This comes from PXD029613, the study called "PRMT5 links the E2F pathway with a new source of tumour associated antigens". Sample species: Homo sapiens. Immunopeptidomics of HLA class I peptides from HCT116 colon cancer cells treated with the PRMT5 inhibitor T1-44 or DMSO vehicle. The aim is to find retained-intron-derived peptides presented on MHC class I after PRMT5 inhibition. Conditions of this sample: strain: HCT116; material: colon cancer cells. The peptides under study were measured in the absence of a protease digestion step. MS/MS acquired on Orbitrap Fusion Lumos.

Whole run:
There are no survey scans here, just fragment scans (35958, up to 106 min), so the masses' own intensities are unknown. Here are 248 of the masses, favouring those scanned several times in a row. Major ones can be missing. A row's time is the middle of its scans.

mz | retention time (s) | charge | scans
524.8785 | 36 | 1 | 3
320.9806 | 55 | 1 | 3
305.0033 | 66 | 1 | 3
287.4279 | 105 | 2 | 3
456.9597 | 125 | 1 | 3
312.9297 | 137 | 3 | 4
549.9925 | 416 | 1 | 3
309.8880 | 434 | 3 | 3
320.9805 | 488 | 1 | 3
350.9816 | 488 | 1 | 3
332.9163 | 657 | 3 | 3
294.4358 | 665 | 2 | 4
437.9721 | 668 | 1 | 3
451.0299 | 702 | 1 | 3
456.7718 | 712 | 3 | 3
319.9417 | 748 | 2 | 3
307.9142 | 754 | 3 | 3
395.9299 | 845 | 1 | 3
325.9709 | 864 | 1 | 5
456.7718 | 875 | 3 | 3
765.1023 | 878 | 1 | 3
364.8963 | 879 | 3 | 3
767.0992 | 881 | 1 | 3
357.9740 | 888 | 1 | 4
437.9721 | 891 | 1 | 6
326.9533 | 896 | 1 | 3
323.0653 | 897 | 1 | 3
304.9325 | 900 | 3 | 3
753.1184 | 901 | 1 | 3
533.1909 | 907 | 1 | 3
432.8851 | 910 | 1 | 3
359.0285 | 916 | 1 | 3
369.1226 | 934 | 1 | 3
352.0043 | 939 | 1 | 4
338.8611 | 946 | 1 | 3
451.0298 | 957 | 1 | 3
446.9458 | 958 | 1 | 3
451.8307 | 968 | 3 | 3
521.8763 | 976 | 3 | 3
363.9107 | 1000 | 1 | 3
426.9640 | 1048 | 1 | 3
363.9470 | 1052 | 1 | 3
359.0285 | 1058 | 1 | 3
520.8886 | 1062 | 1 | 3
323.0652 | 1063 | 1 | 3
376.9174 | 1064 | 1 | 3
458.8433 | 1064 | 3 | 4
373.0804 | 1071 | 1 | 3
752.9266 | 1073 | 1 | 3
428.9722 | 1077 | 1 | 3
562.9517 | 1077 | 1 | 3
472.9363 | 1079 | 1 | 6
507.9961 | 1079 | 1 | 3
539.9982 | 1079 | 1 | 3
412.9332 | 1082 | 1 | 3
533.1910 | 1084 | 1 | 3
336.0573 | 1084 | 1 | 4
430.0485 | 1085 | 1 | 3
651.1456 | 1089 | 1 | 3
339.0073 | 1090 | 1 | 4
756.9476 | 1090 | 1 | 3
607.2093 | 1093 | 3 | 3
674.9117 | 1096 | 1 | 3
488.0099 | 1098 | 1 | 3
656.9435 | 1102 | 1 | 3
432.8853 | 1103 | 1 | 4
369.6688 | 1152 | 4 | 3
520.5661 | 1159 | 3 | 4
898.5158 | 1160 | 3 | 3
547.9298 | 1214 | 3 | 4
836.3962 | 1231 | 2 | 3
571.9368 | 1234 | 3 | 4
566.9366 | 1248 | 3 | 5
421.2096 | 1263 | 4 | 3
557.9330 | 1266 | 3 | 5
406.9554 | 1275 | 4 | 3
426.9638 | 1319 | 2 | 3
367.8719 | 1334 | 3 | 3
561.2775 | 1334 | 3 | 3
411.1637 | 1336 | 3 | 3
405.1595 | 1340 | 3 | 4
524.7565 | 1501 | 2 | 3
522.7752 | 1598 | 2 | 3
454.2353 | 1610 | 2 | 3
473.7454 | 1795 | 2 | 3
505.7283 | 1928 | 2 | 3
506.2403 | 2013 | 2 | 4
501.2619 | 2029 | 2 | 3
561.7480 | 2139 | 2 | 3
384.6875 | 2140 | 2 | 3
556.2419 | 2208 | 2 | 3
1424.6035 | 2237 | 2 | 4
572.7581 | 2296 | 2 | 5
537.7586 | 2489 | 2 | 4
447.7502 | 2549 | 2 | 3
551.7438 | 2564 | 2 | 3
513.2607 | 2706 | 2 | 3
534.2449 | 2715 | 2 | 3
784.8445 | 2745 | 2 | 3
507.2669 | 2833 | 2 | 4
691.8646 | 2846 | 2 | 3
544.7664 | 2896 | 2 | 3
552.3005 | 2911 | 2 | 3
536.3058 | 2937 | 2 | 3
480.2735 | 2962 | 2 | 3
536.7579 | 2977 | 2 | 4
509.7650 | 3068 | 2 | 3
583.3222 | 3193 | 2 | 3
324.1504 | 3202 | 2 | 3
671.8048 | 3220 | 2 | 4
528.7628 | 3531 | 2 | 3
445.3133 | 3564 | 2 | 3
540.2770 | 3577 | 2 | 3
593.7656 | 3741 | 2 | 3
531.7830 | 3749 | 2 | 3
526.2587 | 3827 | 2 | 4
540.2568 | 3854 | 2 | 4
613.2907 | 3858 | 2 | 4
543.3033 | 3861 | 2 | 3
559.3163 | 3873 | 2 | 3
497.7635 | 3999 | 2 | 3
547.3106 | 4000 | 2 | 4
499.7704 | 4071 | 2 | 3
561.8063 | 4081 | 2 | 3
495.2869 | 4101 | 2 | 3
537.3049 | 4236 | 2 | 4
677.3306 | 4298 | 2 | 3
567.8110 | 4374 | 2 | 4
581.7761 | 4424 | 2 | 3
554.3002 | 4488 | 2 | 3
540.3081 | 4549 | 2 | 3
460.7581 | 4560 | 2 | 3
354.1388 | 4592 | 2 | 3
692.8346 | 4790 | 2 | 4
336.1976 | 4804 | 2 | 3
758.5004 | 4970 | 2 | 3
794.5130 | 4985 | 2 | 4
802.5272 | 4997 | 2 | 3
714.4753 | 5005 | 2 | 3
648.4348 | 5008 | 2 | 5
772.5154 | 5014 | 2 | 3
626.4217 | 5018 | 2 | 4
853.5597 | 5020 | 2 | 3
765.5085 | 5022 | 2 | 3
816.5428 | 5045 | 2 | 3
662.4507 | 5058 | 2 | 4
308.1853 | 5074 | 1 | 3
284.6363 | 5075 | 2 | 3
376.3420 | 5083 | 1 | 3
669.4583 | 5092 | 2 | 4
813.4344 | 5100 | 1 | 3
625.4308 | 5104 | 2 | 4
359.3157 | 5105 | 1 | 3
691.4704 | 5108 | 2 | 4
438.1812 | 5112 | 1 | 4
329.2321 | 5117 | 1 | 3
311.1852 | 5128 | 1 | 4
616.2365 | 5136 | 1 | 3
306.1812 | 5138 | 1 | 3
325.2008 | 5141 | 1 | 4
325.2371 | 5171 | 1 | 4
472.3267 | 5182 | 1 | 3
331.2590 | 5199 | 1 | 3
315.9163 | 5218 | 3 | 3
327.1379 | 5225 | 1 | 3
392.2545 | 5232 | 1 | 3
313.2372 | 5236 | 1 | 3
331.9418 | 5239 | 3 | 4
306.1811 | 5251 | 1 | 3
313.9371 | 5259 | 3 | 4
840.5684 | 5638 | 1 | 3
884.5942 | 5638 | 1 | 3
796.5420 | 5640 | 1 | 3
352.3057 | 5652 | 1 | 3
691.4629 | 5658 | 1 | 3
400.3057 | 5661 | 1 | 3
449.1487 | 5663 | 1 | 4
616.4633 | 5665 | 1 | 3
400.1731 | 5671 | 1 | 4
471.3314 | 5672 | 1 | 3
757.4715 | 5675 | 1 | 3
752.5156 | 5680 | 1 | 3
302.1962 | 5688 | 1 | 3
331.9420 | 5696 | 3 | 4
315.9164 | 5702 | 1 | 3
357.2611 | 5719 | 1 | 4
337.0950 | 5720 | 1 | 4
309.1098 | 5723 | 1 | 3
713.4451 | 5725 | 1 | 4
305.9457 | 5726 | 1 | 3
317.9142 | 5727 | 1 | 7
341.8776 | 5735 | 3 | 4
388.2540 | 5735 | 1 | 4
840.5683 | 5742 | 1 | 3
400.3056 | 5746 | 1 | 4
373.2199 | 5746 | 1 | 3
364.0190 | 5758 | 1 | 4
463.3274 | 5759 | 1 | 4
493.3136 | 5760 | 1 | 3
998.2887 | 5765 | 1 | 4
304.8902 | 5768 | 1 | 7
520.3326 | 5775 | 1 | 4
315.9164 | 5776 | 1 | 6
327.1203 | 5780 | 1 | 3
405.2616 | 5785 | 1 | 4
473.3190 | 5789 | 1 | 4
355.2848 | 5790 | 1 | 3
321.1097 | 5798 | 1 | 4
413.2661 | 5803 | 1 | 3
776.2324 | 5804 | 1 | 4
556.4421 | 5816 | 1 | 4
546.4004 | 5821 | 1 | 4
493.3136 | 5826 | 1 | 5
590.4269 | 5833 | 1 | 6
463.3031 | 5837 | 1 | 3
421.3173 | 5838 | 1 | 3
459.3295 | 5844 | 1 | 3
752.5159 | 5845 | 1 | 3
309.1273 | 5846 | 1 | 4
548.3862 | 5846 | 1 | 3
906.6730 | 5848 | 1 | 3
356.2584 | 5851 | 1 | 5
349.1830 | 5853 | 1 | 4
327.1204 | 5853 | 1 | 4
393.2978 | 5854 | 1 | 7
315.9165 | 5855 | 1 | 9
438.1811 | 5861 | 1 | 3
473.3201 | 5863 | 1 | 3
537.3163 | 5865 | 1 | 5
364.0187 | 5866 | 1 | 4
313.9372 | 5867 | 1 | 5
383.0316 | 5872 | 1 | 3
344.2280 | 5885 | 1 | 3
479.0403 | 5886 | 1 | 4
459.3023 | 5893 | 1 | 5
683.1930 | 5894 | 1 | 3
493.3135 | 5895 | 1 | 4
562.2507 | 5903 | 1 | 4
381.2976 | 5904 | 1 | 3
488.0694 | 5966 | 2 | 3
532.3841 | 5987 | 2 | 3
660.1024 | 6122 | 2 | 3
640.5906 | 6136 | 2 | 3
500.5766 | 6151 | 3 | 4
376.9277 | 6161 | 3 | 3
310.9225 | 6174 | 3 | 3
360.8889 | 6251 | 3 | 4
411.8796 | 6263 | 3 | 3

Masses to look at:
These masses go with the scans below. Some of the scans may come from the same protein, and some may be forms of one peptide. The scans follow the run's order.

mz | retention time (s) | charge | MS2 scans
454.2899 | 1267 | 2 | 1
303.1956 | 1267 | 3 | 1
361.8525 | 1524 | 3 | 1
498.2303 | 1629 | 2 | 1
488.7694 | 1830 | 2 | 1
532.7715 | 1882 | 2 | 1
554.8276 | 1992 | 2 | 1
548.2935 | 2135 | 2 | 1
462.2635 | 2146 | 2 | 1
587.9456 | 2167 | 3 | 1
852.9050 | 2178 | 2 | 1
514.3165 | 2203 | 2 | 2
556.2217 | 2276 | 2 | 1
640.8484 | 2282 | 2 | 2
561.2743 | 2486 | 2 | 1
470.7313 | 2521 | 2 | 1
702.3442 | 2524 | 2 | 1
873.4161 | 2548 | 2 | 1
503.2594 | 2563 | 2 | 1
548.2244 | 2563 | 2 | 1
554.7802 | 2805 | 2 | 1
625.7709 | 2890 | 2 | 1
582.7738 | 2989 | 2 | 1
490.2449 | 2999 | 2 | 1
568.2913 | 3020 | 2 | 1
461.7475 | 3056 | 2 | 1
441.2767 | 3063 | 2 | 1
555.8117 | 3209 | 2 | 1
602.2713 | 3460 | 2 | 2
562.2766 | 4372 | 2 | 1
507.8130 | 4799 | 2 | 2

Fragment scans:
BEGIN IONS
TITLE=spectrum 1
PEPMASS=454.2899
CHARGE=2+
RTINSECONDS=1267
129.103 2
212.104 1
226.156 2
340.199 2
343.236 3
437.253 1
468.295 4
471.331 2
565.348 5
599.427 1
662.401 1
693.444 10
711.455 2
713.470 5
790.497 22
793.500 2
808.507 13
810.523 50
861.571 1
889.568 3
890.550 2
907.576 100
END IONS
Rank 1: PPNKKPKV, probability 99%
Fragment assignments: 340.199 internal PNK; 343.236 y3; 437.253 b4; 468.295 internal PNKK; 471.331 y4; 565.348 b5; 599.427 y5; 662.401 b6; 693.444 internal PNKKPK; 713.470 y6; 790.497 b7; 793.500 y7-NH3; 810.523 y7; 907.576 parent

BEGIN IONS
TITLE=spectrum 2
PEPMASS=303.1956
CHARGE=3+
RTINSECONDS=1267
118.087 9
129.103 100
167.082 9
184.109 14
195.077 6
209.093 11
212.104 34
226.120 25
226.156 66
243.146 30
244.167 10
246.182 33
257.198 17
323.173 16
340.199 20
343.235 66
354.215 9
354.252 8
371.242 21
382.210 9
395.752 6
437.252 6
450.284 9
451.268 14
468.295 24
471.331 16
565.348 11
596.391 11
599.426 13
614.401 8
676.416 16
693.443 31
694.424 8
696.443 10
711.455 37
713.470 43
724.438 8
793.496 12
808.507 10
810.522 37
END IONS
Same neutral mass as scan 1, in a different charge state and at about the same time. Shared peaks include scan 1's b4, b5, y3, y4, y5, y6 and y7.
Rank 1: PPNKKPKV, probability 99%
Fragment assignments: 118.087 y1; 246.182 y2; 340.199 internal PNK; 343.235 y3; 354.252 internal KKP; 371.242 internal NKK; 395.752 b7++; 437.252 b4; 468.295 internal PNKK; 471.331 y4; 565.348 b5; 599.426 y5; 693.443 internal PNKKPK; 696.443 y6-NH3; 713.470 y6; 793.496 y7-NH3; 810.522 y7

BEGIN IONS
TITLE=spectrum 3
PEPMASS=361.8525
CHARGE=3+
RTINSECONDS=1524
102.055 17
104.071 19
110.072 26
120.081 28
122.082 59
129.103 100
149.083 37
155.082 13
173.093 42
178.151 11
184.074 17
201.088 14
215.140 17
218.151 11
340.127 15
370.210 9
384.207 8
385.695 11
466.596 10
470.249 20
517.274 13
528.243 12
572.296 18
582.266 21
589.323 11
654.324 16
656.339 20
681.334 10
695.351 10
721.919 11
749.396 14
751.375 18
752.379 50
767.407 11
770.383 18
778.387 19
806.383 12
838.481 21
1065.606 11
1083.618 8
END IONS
Rank 1: AEINKSDHVA, probability 90%
Fragment assignments: 102.055 imm E; 110.072 imm H; 173.093 a2; 201.088 b2; 340.127 internal SDH; 385.695 y7++; 528.243 y5; 656.339 y6; 770.383 y7

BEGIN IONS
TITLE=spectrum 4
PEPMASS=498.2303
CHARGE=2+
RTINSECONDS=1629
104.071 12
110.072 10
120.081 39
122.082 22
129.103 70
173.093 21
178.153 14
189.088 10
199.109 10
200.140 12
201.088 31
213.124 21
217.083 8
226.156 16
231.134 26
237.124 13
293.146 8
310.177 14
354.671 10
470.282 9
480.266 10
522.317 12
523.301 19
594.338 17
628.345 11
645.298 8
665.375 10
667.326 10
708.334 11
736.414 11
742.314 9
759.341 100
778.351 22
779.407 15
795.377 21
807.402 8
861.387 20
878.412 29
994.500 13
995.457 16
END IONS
Rank 1: AESRNSNFA, probability 99%
Fragment assignments: 120.081 imm F; 173.093 a2; 201.088 b2; 237.124 y2; 645.298 b6; 742.314 b7-NH3; 759.341 b7; 778.351 y7-NH3; 795.377 y7; 995.457 parent

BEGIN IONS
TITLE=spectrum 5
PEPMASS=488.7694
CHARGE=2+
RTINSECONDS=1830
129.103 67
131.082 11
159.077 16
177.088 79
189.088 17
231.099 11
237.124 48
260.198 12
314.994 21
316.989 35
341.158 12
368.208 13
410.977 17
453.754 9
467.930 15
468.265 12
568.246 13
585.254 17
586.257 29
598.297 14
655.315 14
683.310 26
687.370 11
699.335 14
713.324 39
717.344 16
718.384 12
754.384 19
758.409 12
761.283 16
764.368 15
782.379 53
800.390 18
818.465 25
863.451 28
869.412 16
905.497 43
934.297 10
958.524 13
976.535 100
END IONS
Rank 1: ASDDKTVKL, probability 90%
Fragment assignments: 131.082 a2; 159.077 b2; 260.198 y2; 699.335 b7-H2O; 717.344 b7; 818.465 y7; 905.497 y8; 976.535 parent

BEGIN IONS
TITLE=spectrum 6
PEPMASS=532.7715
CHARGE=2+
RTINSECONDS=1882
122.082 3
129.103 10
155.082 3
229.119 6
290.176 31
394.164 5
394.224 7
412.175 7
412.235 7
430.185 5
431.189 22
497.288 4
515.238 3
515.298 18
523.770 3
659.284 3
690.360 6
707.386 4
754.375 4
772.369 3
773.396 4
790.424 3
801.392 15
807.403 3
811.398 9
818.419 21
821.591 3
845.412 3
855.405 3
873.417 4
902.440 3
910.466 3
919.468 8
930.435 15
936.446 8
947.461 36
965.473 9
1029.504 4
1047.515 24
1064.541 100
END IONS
Rank 1: KEREFQEV, probability 99%
Fragment assignments: 229.119 y2-H2O; 523.770 parent-H2O++; 690.360 b5; 790.424 a6; 801.392 b6-NH3; 807.403 y6; 818.419 b6; 919.468 a7; 930.435 b7-NH3; 936.446 y7; 947.461 b7; 1064.541 parent

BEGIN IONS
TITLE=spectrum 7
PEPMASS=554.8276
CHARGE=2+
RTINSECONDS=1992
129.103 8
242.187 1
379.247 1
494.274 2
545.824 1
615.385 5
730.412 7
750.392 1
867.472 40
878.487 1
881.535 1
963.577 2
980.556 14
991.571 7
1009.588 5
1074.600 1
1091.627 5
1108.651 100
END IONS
Rank 1: KLHDERVLV, probability 99%
Fragment assignments: 242.187 b2; 379.247 b3; 494.274 b4; 545.824 parent-H2O++; 615.385 y5; 730.412 y6; 867.472 y7; 878.487 b7; 963.577 a8; 980.556 y8; 991.571 b8; 1108.651 parent

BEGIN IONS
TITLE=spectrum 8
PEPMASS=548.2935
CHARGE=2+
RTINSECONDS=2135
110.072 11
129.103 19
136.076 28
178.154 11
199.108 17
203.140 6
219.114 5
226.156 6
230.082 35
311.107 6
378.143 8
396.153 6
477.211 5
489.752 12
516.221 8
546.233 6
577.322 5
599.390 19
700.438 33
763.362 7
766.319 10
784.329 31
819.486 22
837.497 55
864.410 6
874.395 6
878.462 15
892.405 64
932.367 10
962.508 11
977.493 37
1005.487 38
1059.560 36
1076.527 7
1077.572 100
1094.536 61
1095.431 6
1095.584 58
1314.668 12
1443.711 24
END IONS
Rank 1: EEHTTILRP, probability 90%
Fragment assignments: 110.072 imm H; 378.143 b3-H2O; 396.153 b3; 599.390 y5; 700.438 y6; 819.486 y7-H2O; 837.497 y7; 962.508 b8-H2O; 1095.584 parent
Further peaks fit a co-eluting peptide: SEKRMMEIA (2+), giving 203.140 y2; 763.362 b6; 878.462 y7; 892.405 b7; 1005.487 b8

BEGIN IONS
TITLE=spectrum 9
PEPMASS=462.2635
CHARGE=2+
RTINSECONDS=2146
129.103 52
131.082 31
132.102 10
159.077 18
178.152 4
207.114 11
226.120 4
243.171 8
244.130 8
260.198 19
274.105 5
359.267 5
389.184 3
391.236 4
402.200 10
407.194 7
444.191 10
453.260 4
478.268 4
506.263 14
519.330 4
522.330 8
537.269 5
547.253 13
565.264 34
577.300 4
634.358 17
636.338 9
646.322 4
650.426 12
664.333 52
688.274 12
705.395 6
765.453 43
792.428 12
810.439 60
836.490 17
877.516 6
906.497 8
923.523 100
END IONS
Rank 1: SADKYVKI, probability 99%
Fragment assignments: 131.082 a2; 132.102 y1; 159.077 b2; 243.171 y2-NH3; 244.130 internal DK; 260.198 y2; 274.105 b3; 359.267 y3; 391.236 internal KYV; 402.200 b4; 407.194 internal DKY; 453.260 parent-H2O++; 506.263 internal DKYV; 519.330 internal KYVK; 522.330 y4; 537.269 a5; 547.253 b5-H2O; 565.264 b5; 636.338 a6; 646.322 b6-H2O; 650.426 y5; 664.333 b6; 765.453 y6; 792.428 b7; 836.490 y7; 923.523 parent

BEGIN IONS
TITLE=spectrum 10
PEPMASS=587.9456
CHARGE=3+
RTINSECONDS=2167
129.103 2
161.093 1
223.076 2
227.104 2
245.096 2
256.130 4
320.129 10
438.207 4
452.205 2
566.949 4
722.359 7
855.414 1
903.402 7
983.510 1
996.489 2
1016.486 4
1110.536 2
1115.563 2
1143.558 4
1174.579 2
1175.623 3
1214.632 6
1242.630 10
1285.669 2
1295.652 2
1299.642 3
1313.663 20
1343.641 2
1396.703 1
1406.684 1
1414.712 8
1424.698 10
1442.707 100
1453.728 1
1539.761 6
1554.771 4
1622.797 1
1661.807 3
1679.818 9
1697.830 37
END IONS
Rank 1: (ac)-TTSQKHRDFVAEPM(ox)G, probability 90%
Fragment assignments: 223.076 y2; 227.104 b2-H2O; 245.096 internal PM(ox); 256.130 y3-CH4SO; 320.129 y3; 996.489 b8; 1110.536 y10-CH4SO; 1115.563 a9; 1143.558 b9; 1214.632 a10; 1242.630 b10; 1285.669 a11; 1295.652 b11-H2O; 1313.663 b11; 1414.712 a12; 1424.698 b12-H2O; 1442.707 b12; 1453.728 y13-CH4SO; 1539.761 b13; 1554.771 y14-CH4SO; 1622.797 b14-CH4SO

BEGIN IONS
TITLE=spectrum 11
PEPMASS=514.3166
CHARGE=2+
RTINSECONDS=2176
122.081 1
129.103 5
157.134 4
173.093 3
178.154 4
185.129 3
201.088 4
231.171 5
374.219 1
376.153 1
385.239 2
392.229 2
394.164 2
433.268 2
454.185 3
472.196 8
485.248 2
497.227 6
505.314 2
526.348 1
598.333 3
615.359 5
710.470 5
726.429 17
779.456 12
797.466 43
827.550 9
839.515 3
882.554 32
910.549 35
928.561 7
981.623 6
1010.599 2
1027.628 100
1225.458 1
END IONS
Rank 1: AEQRLKAIV, probability 99%
Fragment assignments: 173.093 a2; 201.088 b2; 231.171 y2; 485.248 b4; 505.314 parent-H2O++; 526.348 internal QRLK; 598.333 b5; 726.429 b6; 779.456 b7-H2O; 797.466 b7; 827.550 y7; 882.554 a8; 910.549 b8; 1027.628 parent

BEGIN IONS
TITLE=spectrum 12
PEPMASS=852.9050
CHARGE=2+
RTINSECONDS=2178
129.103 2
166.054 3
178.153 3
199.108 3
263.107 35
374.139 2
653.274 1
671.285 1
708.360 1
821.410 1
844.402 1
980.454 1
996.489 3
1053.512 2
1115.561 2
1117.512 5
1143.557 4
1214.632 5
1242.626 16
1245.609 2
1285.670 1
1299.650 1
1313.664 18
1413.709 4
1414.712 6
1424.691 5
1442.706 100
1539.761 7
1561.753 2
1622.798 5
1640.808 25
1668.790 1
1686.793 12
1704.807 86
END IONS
Compared with scan 10, this peptide measures about 57.02 Da lighter. Recurring here: that scan's b8, b9, b10, b11, b12 and b13. Shifted by that mass: scan 10's y2 to 166.054 (y1 here), y3 to 263.107 (y2 here).
Rank 1: (ac)-TTSQKHRDFVAEPM(ox), probability 99%
Fragment assignments: 166.054 y1; 199.108 y2-CH4SO; 263.107 y2; 374.139 y3-H2O; 980.454 y8; 996.489 b8; 1053.512 y9-CH4SO; 1115.561 a9; 1117.512 y9; 1143.557 b9; 1214.632 a10; 1242.626 b10; 1245.609 y10; 1285.670 a11; 1313.664 b11; 1414.712 a12; 1424.691 b12-H2O; 1442.706 b12; 1539.761 b13; 1561.753 y13; 1704.807 parent

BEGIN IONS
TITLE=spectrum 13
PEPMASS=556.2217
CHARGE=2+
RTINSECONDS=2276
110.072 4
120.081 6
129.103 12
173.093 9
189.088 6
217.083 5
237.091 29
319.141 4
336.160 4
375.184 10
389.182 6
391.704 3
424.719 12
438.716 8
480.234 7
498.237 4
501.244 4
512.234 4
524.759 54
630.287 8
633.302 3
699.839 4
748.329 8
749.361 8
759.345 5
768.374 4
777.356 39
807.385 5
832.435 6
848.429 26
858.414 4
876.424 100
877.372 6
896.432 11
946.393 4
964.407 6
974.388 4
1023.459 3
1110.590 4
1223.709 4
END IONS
Rank 1: M(ox)SEDSNLHY, probability 90%
Fragment assignments: 110.072 imm H; 319.141 y2; 633.302 y5; 748.329 y6; 877.372 y7; 946.393 y8-H2O; 964.407 y8
Further peaks fit a co-eluting peptide: SEQREFVM(ox)A (2+), giving 217.083 b2; 237.091 y2; 336.160 y3; 501.244 b4; 630.287 b5; 768.374 y6; 777.356 b6; 876.424 b7; 896.432 y7; 1023.459 b8

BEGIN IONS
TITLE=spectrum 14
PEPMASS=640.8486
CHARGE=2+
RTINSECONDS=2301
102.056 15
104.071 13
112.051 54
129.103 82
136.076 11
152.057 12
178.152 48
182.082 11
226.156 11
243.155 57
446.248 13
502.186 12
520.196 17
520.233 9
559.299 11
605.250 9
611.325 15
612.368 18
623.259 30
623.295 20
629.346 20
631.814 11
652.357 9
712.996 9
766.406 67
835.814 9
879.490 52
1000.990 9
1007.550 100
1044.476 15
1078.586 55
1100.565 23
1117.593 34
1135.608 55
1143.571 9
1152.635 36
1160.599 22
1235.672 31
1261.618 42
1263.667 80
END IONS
Rank 1: unknown

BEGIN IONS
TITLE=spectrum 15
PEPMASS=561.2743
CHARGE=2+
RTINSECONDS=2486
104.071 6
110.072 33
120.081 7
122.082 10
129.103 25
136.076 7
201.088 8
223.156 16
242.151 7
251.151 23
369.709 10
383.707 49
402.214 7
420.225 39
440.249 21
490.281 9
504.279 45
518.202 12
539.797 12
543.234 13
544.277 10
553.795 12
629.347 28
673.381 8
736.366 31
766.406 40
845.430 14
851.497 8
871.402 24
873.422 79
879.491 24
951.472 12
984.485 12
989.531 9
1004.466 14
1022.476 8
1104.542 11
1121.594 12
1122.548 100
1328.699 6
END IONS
Rank 1: HLINEEHMV, probability 99%
Fragment assignments: 110.072 imm H; 223.156 a2; 251.151 b2; 736.366 b6; 845.430 a7; 871.402 y7; 873.422 b7; 984.485 y8; 1004.466 b8

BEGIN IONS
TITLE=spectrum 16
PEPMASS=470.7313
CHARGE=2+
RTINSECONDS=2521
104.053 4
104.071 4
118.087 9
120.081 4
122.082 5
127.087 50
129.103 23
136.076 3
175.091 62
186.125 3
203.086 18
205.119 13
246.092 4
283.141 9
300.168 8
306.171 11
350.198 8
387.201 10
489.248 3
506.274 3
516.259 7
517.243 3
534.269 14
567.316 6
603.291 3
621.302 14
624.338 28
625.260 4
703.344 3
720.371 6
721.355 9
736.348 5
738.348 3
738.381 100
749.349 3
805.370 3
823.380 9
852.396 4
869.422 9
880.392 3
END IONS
Rank 1: AMNGKSFSV, probability 99%
Fragment assignments: 104.053 imm M; 118.087 y1; 120.081 imm F; 175.091 a2; 186.125 internal GK; 203.086 b2; 205.119 y2; 246.092 internal MN; 300.168 internal NGK; 387.201 internal NGKS; 567.316 y5; 624.338 y6; 720.371 y7-H2O; 721.355 y7-NH3; 736.348 b7; 738.381 y7; 805.370 b8-H2O; 823.380 b8; 852.396 y8-NH3; 869.422 y8

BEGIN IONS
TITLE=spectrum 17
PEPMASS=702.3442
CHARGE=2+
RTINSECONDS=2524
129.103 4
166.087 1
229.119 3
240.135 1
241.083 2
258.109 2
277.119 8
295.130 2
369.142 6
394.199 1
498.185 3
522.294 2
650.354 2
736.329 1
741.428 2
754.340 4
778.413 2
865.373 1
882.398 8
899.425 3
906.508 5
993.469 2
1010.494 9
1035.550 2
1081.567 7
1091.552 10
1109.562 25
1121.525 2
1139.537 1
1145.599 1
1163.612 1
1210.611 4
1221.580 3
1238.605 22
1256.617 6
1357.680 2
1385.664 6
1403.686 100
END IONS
Rank 1: (pyro)-QEQEKQQKVEF, probability 99%
Fragment assignments: 166.087 y1; 229.119 internal VE; 241.083 b2; 258.109 internal EQ; 277.119 y2-H2O; 295.130 y2; 369.142 b3; 394.199 y3; 498.185 b4; 522.294 y4; 650.354 y5; 736.329 b6-H2O; 754.340 b6; 778.413 y6; 865.373 b7-NH3; 882.398 b7; 906.508 y7; 993.469 b8-NH3; 1010.494 b8; 1035.550 y8; 1081.567 a9; 1091.552 b9-H2O; 1109.562 b9; 1145.599 y9-H2O; 1163.612 y9; 1210.611 a10; 1221.580 b10-NH3; 1238.605 b10; 1403.686 parent

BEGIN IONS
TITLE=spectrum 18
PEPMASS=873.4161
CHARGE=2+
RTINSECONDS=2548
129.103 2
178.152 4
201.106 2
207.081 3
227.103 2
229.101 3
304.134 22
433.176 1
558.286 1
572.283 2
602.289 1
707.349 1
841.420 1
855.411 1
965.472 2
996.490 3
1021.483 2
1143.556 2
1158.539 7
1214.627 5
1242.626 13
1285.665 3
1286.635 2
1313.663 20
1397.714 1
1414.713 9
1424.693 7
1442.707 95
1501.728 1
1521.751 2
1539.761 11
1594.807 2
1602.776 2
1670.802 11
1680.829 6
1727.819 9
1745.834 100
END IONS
Relative to scan 10, the neutral mass is about 16.00 Da lighter. Recurring here: that scan's b8, b9, b10, b11, b12 and b13. Moved by the same mass: scan 10's y2 to 207.081, y3 to 304.134.
Rank 1: (ac)-TTSQKHRDFVAEPMG, probability 99%
Fragment assignments: 201.106 internal PM-CO; 207.081 y2; 227.103 b2-H2O; 229.101 internal PM; 304.134 y3; 433.176 y4; 572.283 b9++; 707.349 b6-H2O; 996.490 b8; 1021.483 y9; 1143.556 b9; 1158.539 y10; 1214.627 a10; 1242.626 b10; 1285.665 a11; 1286.635 y11; 1313.663 b11; 1414.713 a12; 1424.693 b12-H2O; 1442.707 b12; 1501.728 y13; 1521.751 b13-H2O; 1539.761 b13; 1602.776 y14; 1670.802 b14; 1745.834 parent

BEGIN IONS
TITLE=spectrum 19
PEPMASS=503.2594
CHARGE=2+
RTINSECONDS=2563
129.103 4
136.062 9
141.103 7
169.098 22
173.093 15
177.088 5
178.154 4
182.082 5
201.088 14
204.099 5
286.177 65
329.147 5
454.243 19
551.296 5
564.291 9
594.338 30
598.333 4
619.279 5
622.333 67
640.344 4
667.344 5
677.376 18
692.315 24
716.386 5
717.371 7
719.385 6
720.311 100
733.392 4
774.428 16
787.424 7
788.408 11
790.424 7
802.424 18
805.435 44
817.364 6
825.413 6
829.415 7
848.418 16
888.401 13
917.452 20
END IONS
Rank 1: AEQLRGFNA, probability 99%
Fragment assignments: 173.093 a2; 201.088 b2; 204.099 y2; 329.147 b3; 564.291 y5; 598.333 b5; 677.376 y6; 774.428 a7; 788.408 y7-NH3; 802.424 b7; 805.435 y7; 917.452 y8-NH3

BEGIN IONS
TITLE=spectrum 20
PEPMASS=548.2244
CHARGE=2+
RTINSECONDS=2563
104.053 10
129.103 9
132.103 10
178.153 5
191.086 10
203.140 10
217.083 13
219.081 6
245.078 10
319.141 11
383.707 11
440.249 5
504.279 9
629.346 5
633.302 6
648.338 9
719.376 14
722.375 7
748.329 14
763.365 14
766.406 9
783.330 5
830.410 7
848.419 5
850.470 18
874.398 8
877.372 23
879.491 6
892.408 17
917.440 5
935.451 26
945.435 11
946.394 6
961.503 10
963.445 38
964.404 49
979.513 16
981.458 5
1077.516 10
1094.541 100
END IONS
Relative to scan 13, this peptide measures about 15.99 Da lighter. Recurring here: scan 13's y2, y5, y6, y7 and y8.
Rank 1: MSEDSNLHY, probability 99%
Fragment assignments: 104.053 imm M; 191.086 a2; 219.081 b2; 319.141 y2; 633.302 y5; 748.329 y6; 877.372 y7; 946.394 y8-H2O; 964.404 y8

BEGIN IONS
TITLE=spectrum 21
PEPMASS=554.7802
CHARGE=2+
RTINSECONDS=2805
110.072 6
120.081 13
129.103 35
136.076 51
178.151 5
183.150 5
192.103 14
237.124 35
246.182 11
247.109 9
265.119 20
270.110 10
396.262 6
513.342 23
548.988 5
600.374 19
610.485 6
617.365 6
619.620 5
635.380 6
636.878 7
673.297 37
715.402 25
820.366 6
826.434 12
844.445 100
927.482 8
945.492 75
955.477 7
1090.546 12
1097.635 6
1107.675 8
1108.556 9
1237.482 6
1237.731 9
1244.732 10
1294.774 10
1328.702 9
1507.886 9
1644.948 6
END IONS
Rank 1: YTEDSPGLKV, probability 99%
Fragment assignments: 136.076 imm Y; 237.124 a2; 246.182 y2; 247.109 b2-H2O; 265.119 b2; 396.262 internal PGLK; 513.342 y5; 600.374 y6; 715.402 y7; 826.434 y8-H2O; 844.445 y8; 927.482 y9-H2O; 945.492 y9; 1108.556 parent

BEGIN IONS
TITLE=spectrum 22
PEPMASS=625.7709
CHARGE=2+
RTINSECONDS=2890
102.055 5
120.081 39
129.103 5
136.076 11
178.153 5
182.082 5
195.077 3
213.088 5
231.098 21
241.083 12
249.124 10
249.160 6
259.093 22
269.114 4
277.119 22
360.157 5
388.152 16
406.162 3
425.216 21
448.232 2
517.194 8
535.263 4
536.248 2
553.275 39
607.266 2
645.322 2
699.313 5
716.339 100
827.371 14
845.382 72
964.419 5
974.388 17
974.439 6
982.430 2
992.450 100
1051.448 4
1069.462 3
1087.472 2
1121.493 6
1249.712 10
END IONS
Rank 1: EEFEYQRSY, probability 99%
Fragment assignments: 102.055 a1; 120.081 imm F; 136.076 imm Y; 182.082 y1; 231.098 a2; 241.083 b2-H2O; 249.124 internal EF-CO; 259.093 b2; 269.114 y2; 277.119 internal EF; 388.152 b3-H2O; 406.162 b3; 425.216 y3; 448.232 internal YQR; 517.194 b4-H2O; 535.263 y4-H2O; 536.248 y4-NH3; 553.275 y4; 699.313 y5-NH3; 716.339 y5; 827.371 y6-H2O; 845.382 y6; 964.419 b7-H2O; 974.439 y7-H2O; 982.430 b7; 992.450 y7; 1051.448 b8-H2O; 1069.462 b8; 1121.493 y8

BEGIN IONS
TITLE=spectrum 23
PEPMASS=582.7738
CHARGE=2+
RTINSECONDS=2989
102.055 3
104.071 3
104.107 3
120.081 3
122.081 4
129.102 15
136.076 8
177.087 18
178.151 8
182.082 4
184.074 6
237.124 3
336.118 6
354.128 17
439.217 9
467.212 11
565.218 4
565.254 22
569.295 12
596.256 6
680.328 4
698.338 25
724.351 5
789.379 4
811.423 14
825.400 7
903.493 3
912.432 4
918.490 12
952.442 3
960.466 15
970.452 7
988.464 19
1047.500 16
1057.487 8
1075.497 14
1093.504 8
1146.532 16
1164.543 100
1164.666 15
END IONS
Rank 1: not identified

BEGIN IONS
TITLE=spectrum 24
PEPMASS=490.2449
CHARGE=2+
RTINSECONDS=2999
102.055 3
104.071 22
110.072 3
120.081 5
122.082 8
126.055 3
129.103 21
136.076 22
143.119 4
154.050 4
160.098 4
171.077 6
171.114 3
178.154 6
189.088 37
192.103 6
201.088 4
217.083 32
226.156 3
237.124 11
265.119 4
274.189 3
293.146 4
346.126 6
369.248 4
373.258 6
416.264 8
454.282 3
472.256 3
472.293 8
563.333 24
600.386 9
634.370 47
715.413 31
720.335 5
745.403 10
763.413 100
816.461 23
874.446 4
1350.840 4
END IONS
Rank 1: SEEARFQL, probability 95%
Fragment assignments: 102.055 imm E; 120.081 imm F; 189.088 a2; 201.088 internal EA; 217.083 b2; 346.126 b3; 563.333 y4; 634.370 y5; 720.335 b6; 745.403 y6-H2O; 763.413 y6; 874.446 y7-H2O

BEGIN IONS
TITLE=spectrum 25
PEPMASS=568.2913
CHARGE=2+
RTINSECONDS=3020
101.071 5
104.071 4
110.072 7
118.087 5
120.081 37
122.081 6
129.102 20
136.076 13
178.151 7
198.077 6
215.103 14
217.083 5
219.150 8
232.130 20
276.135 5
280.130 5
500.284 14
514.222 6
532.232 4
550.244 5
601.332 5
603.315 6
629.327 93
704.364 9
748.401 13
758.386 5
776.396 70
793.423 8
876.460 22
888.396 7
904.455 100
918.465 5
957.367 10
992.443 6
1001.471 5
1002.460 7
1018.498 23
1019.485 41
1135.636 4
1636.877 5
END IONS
Rank 1: RLTEEFQNV, probability 99%
Fragment assignments: 101.071 imm Q; 118.087 y1; 120.081 imm F; 215.103 y2-NH3; 232.130 y2; 276.135 internal FQ; 500.284 b4; 601.332 a5; 629.327 b5; 748.401 a6; 758.386 b6-H2O; 776.396 b6; 876.460 a7; 904.455 b7; 1001.471 b8-NH3; 1018.498 b8

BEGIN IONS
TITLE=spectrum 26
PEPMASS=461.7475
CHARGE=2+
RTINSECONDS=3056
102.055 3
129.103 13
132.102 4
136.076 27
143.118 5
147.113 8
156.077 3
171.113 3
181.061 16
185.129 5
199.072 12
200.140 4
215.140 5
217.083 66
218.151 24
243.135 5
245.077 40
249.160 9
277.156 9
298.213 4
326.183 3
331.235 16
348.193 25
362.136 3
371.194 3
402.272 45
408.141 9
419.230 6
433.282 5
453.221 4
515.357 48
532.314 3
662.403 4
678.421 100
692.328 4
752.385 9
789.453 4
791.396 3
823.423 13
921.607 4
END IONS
Rank 1: DEYIAIAK, probability 99%
Fragment assignments: 102.055 imm E; 129.103 y1-H2O; 136.076 imm Y; 147.113 y1; 185.129 internal IA; 200.140 y2-H2O; 217.083 a2; 218.151 y2; 245.077 b2; 249.160 internal YI-CO; 277.156 internal YI; 298.213 internal IAI; 331.235 y3; 348.193 internal YIA; 402.272 y4; 408.141 b3; 515.357 y5; 678.421 y6; 789.453 y7-H2O

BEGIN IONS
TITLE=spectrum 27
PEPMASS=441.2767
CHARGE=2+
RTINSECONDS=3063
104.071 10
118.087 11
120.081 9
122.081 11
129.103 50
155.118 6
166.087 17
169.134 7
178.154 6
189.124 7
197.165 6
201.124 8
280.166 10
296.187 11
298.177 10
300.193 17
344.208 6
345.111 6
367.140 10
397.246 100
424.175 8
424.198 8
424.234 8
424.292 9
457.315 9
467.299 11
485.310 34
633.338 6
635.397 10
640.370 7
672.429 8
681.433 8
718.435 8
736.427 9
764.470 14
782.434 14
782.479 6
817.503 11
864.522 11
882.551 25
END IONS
Rank 1: KEVKPPAL, probability 60%; else other, probability 40%
Fragment assignments: 300.193 y3; 397.246 y4; 457.315 a4; 467.299 b4-H2O; 485.310 b4; 736.427 y7-NH3

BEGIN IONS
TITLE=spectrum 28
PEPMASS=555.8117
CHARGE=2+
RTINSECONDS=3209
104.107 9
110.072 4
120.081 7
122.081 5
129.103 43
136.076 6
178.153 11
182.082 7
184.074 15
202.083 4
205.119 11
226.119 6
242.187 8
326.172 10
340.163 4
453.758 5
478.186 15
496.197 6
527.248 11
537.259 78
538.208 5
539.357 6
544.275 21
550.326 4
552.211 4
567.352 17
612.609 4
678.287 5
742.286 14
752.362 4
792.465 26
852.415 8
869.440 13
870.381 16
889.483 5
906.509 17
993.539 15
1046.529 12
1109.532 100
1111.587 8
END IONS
Rank 1: KLPDLPQNSV, probability 99%
Fragment assignments: 205.119 y2; 242.187 b2; 326.172 internal LPD; 340.163 internal PQN; 453.758 b8++; 527.248 y5-NH3; 539.357 a5; 544.275 y5; 550.326 b5-NH3; 567.352 b5; 792.465 b7; 852.415 y8-NH3; 869.440 y8; 889.483 b8-NH3; 906.509 b8; 993.539 b9

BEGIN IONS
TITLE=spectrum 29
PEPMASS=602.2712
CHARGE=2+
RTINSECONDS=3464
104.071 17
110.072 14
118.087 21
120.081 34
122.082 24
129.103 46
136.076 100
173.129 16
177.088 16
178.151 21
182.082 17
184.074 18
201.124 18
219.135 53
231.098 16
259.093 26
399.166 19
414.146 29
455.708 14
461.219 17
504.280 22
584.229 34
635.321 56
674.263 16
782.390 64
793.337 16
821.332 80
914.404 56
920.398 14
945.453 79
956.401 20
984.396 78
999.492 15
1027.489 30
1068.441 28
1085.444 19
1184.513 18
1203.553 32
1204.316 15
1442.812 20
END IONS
Rank 1: EEYFMRETV, probability 99%
Fragment assignments: 118.087 y1; 120.081 imm F; 136.076 imm Y; 201.124 y2-H2O; 219.135 y2; 231.098 a2; 259.093 b2; 504.280 y4; 635.321 y5; 782.390 y6; 945.453 y7; 1068.441 b8-H2O

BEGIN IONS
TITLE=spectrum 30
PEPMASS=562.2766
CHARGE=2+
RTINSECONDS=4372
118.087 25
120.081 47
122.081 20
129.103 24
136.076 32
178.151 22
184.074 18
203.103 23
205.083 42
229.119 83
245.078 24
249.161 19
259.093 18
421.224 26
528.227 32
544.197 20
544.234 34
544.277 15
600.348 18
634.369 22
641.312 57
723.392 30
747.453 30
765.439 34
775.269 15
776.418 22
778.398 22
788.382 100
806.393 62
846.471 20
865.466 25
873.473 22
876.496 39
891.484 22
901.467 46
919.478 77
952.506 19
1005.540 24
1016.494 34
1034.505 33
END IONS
Rank 1: EEMRLFLDA, probability 99%
Fragment assignments: 120.081 imm F; 205.083 y2; 229.119 internal LD; 259.093 b2; 528.227 b4-H2O; 641.312 b5-H2O; 778.398 a6; 788.382 b6-H2O; 806.393 b6; 865.466 y7; 891.484 a7; 901.467 b7-H2O; 919.478 b7; 1016.494 b8-H2O; 1034.505 b8

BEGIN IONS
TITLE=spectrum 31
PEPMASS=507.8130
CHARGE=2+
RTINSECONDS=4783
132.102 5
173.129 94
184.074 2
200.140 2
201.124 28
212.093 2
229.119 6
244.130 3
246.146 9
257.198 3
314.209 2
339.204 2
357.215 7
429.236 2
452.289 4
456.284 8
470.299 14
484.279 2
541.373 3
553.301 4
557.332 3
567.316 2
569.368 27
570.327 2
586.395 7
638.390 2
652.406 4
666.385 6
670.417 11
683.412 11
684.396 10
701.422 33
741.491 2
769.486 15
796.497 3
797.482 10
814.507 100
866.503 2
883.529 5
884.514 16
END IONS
Rank 1: SIIDKLVNI, probability 99%
Fragment assignments: 132.102 y1; 173.129 a2; 201.124 b2; 229.119 y2-NH3; 244.130 internal DK; 246.146 y2; 314.209 b3; 357.215 internal IDK; 429.236 b4; 456.284 internal DKLV; 470.299 internal IIDK; 557.332 b5; 569.368 y5-NH3; 586.395 y5; 652.406 b6-H2O; 670.417 b6; 683.412 y6-H2O; 684.396 y6-NH3; 701.422 y6; 741.491 a7; 769.486 b7; 796.497 y7-H2O; 797.482 y7-NH3; 814.507 y7; 866.503 b8-NH3; 883.529 b8

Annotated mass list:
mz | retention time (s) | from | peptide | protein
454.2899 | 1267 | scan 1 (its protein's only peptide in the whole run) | PPNKKPKV | UGDH (rests on one peptide)
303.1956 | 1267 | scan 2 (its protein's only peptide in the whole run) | PPNKKPKV | UGDH (rests on one peptide)
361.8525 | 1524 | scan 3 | AEINKSDHVA | SACS
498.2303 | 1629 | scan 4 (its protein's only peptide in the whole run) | AESRNSNFA | MKRN1 (or a close relative) (rests on one peptide)
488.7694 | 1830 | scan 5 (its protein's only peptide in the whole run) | ASDDKTVKL | POC1A (rests on one peptide)
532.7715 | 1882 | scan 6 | KEREFQEV | KITLG
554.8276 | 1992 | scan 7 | KLHDERVLV | TRAPPC4
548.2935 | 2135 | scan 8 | EEHTTILRP | CDC14A
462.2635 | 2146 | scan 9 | SADKYVKI | PWP1
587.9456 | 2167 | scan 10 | (ac)-TTSQKHRDFVAEPM(ox)G | BANF1
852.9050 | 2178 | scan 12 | (ac)-TTSQKHRDFVAEPM(ox) | BANF1
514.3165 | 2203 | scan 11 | AEQRLKAIV | COG4
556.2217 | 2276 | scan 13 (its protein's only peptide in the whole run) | M(ox)SEDSNLHY | C11orf52 (rests on one peptide)
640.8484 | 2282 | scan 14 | unknown | -
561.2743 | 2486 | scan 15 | HLINEEHMV | RRP9
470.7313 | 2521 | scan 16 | AMNGKSFSV | ATP13A3
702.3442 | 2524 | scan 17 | (pyro)-QEQEKQQKVEF | SPAG7
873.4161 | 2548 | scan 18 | (ac)-TTSQKHRDFVAEPMG | BANF1
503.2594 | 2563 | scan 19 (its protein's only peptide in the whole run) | AEQLRGFNA | LAMB3 (rests on one peptide)
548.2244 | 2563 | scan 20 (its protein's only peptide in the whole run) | MSEDSNLHY | C11orf52 (rests on one peptide)
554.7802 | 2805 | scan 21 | YTEDSPGLKV | SEC61B
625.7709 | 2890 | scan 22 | EEFEYQRSY | DEPDC1B
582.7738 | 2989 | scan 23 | unknown | -
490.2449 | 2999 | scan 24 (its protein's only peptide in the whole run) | SEEARFQL | PLEKHJ1 (rests on one peptide)
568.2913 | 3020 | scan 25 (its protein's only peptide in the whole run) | RLTEEFQNV | MRM2 (rests on one peptide)
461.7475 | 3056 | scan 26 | DEYIAIAK | RCOR1 (or a close relative)
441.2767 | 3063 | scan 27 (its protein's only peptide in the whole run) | KEVKPPAL (uncertain) | FAM13C, if the peptide is right (rests on one peptide)
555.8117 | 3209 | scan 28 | KLPDLPQNSV | KIAA0586
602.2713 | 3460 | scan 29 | EEYFMRETV | COG4
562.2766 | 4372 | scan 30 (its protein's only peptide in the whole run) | EEMRLFLDA | USP37 (rests on one peptide)
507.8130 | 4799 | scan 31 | SIIDKLVNI | KITLG

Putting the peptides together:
- Scans 6 and 31: 2 peptides of Kit ligand (KITLG, P21583). These scans cover residues 99-107 and 266-273 of its 273 residues.
- Scans 10, 12 and 18: 2 peptides of Barrier-to-autointegration factor (BANF1, O75531). These scans cover residues 2-16 of its 89 residues.
- Scans 11 and 29: 2 peptides of Conserved oligomeric Golgi complex subunit 4 (COG4, Q9H9E3). These scans cover residues 191-199 and 424-432 of its 785 residues.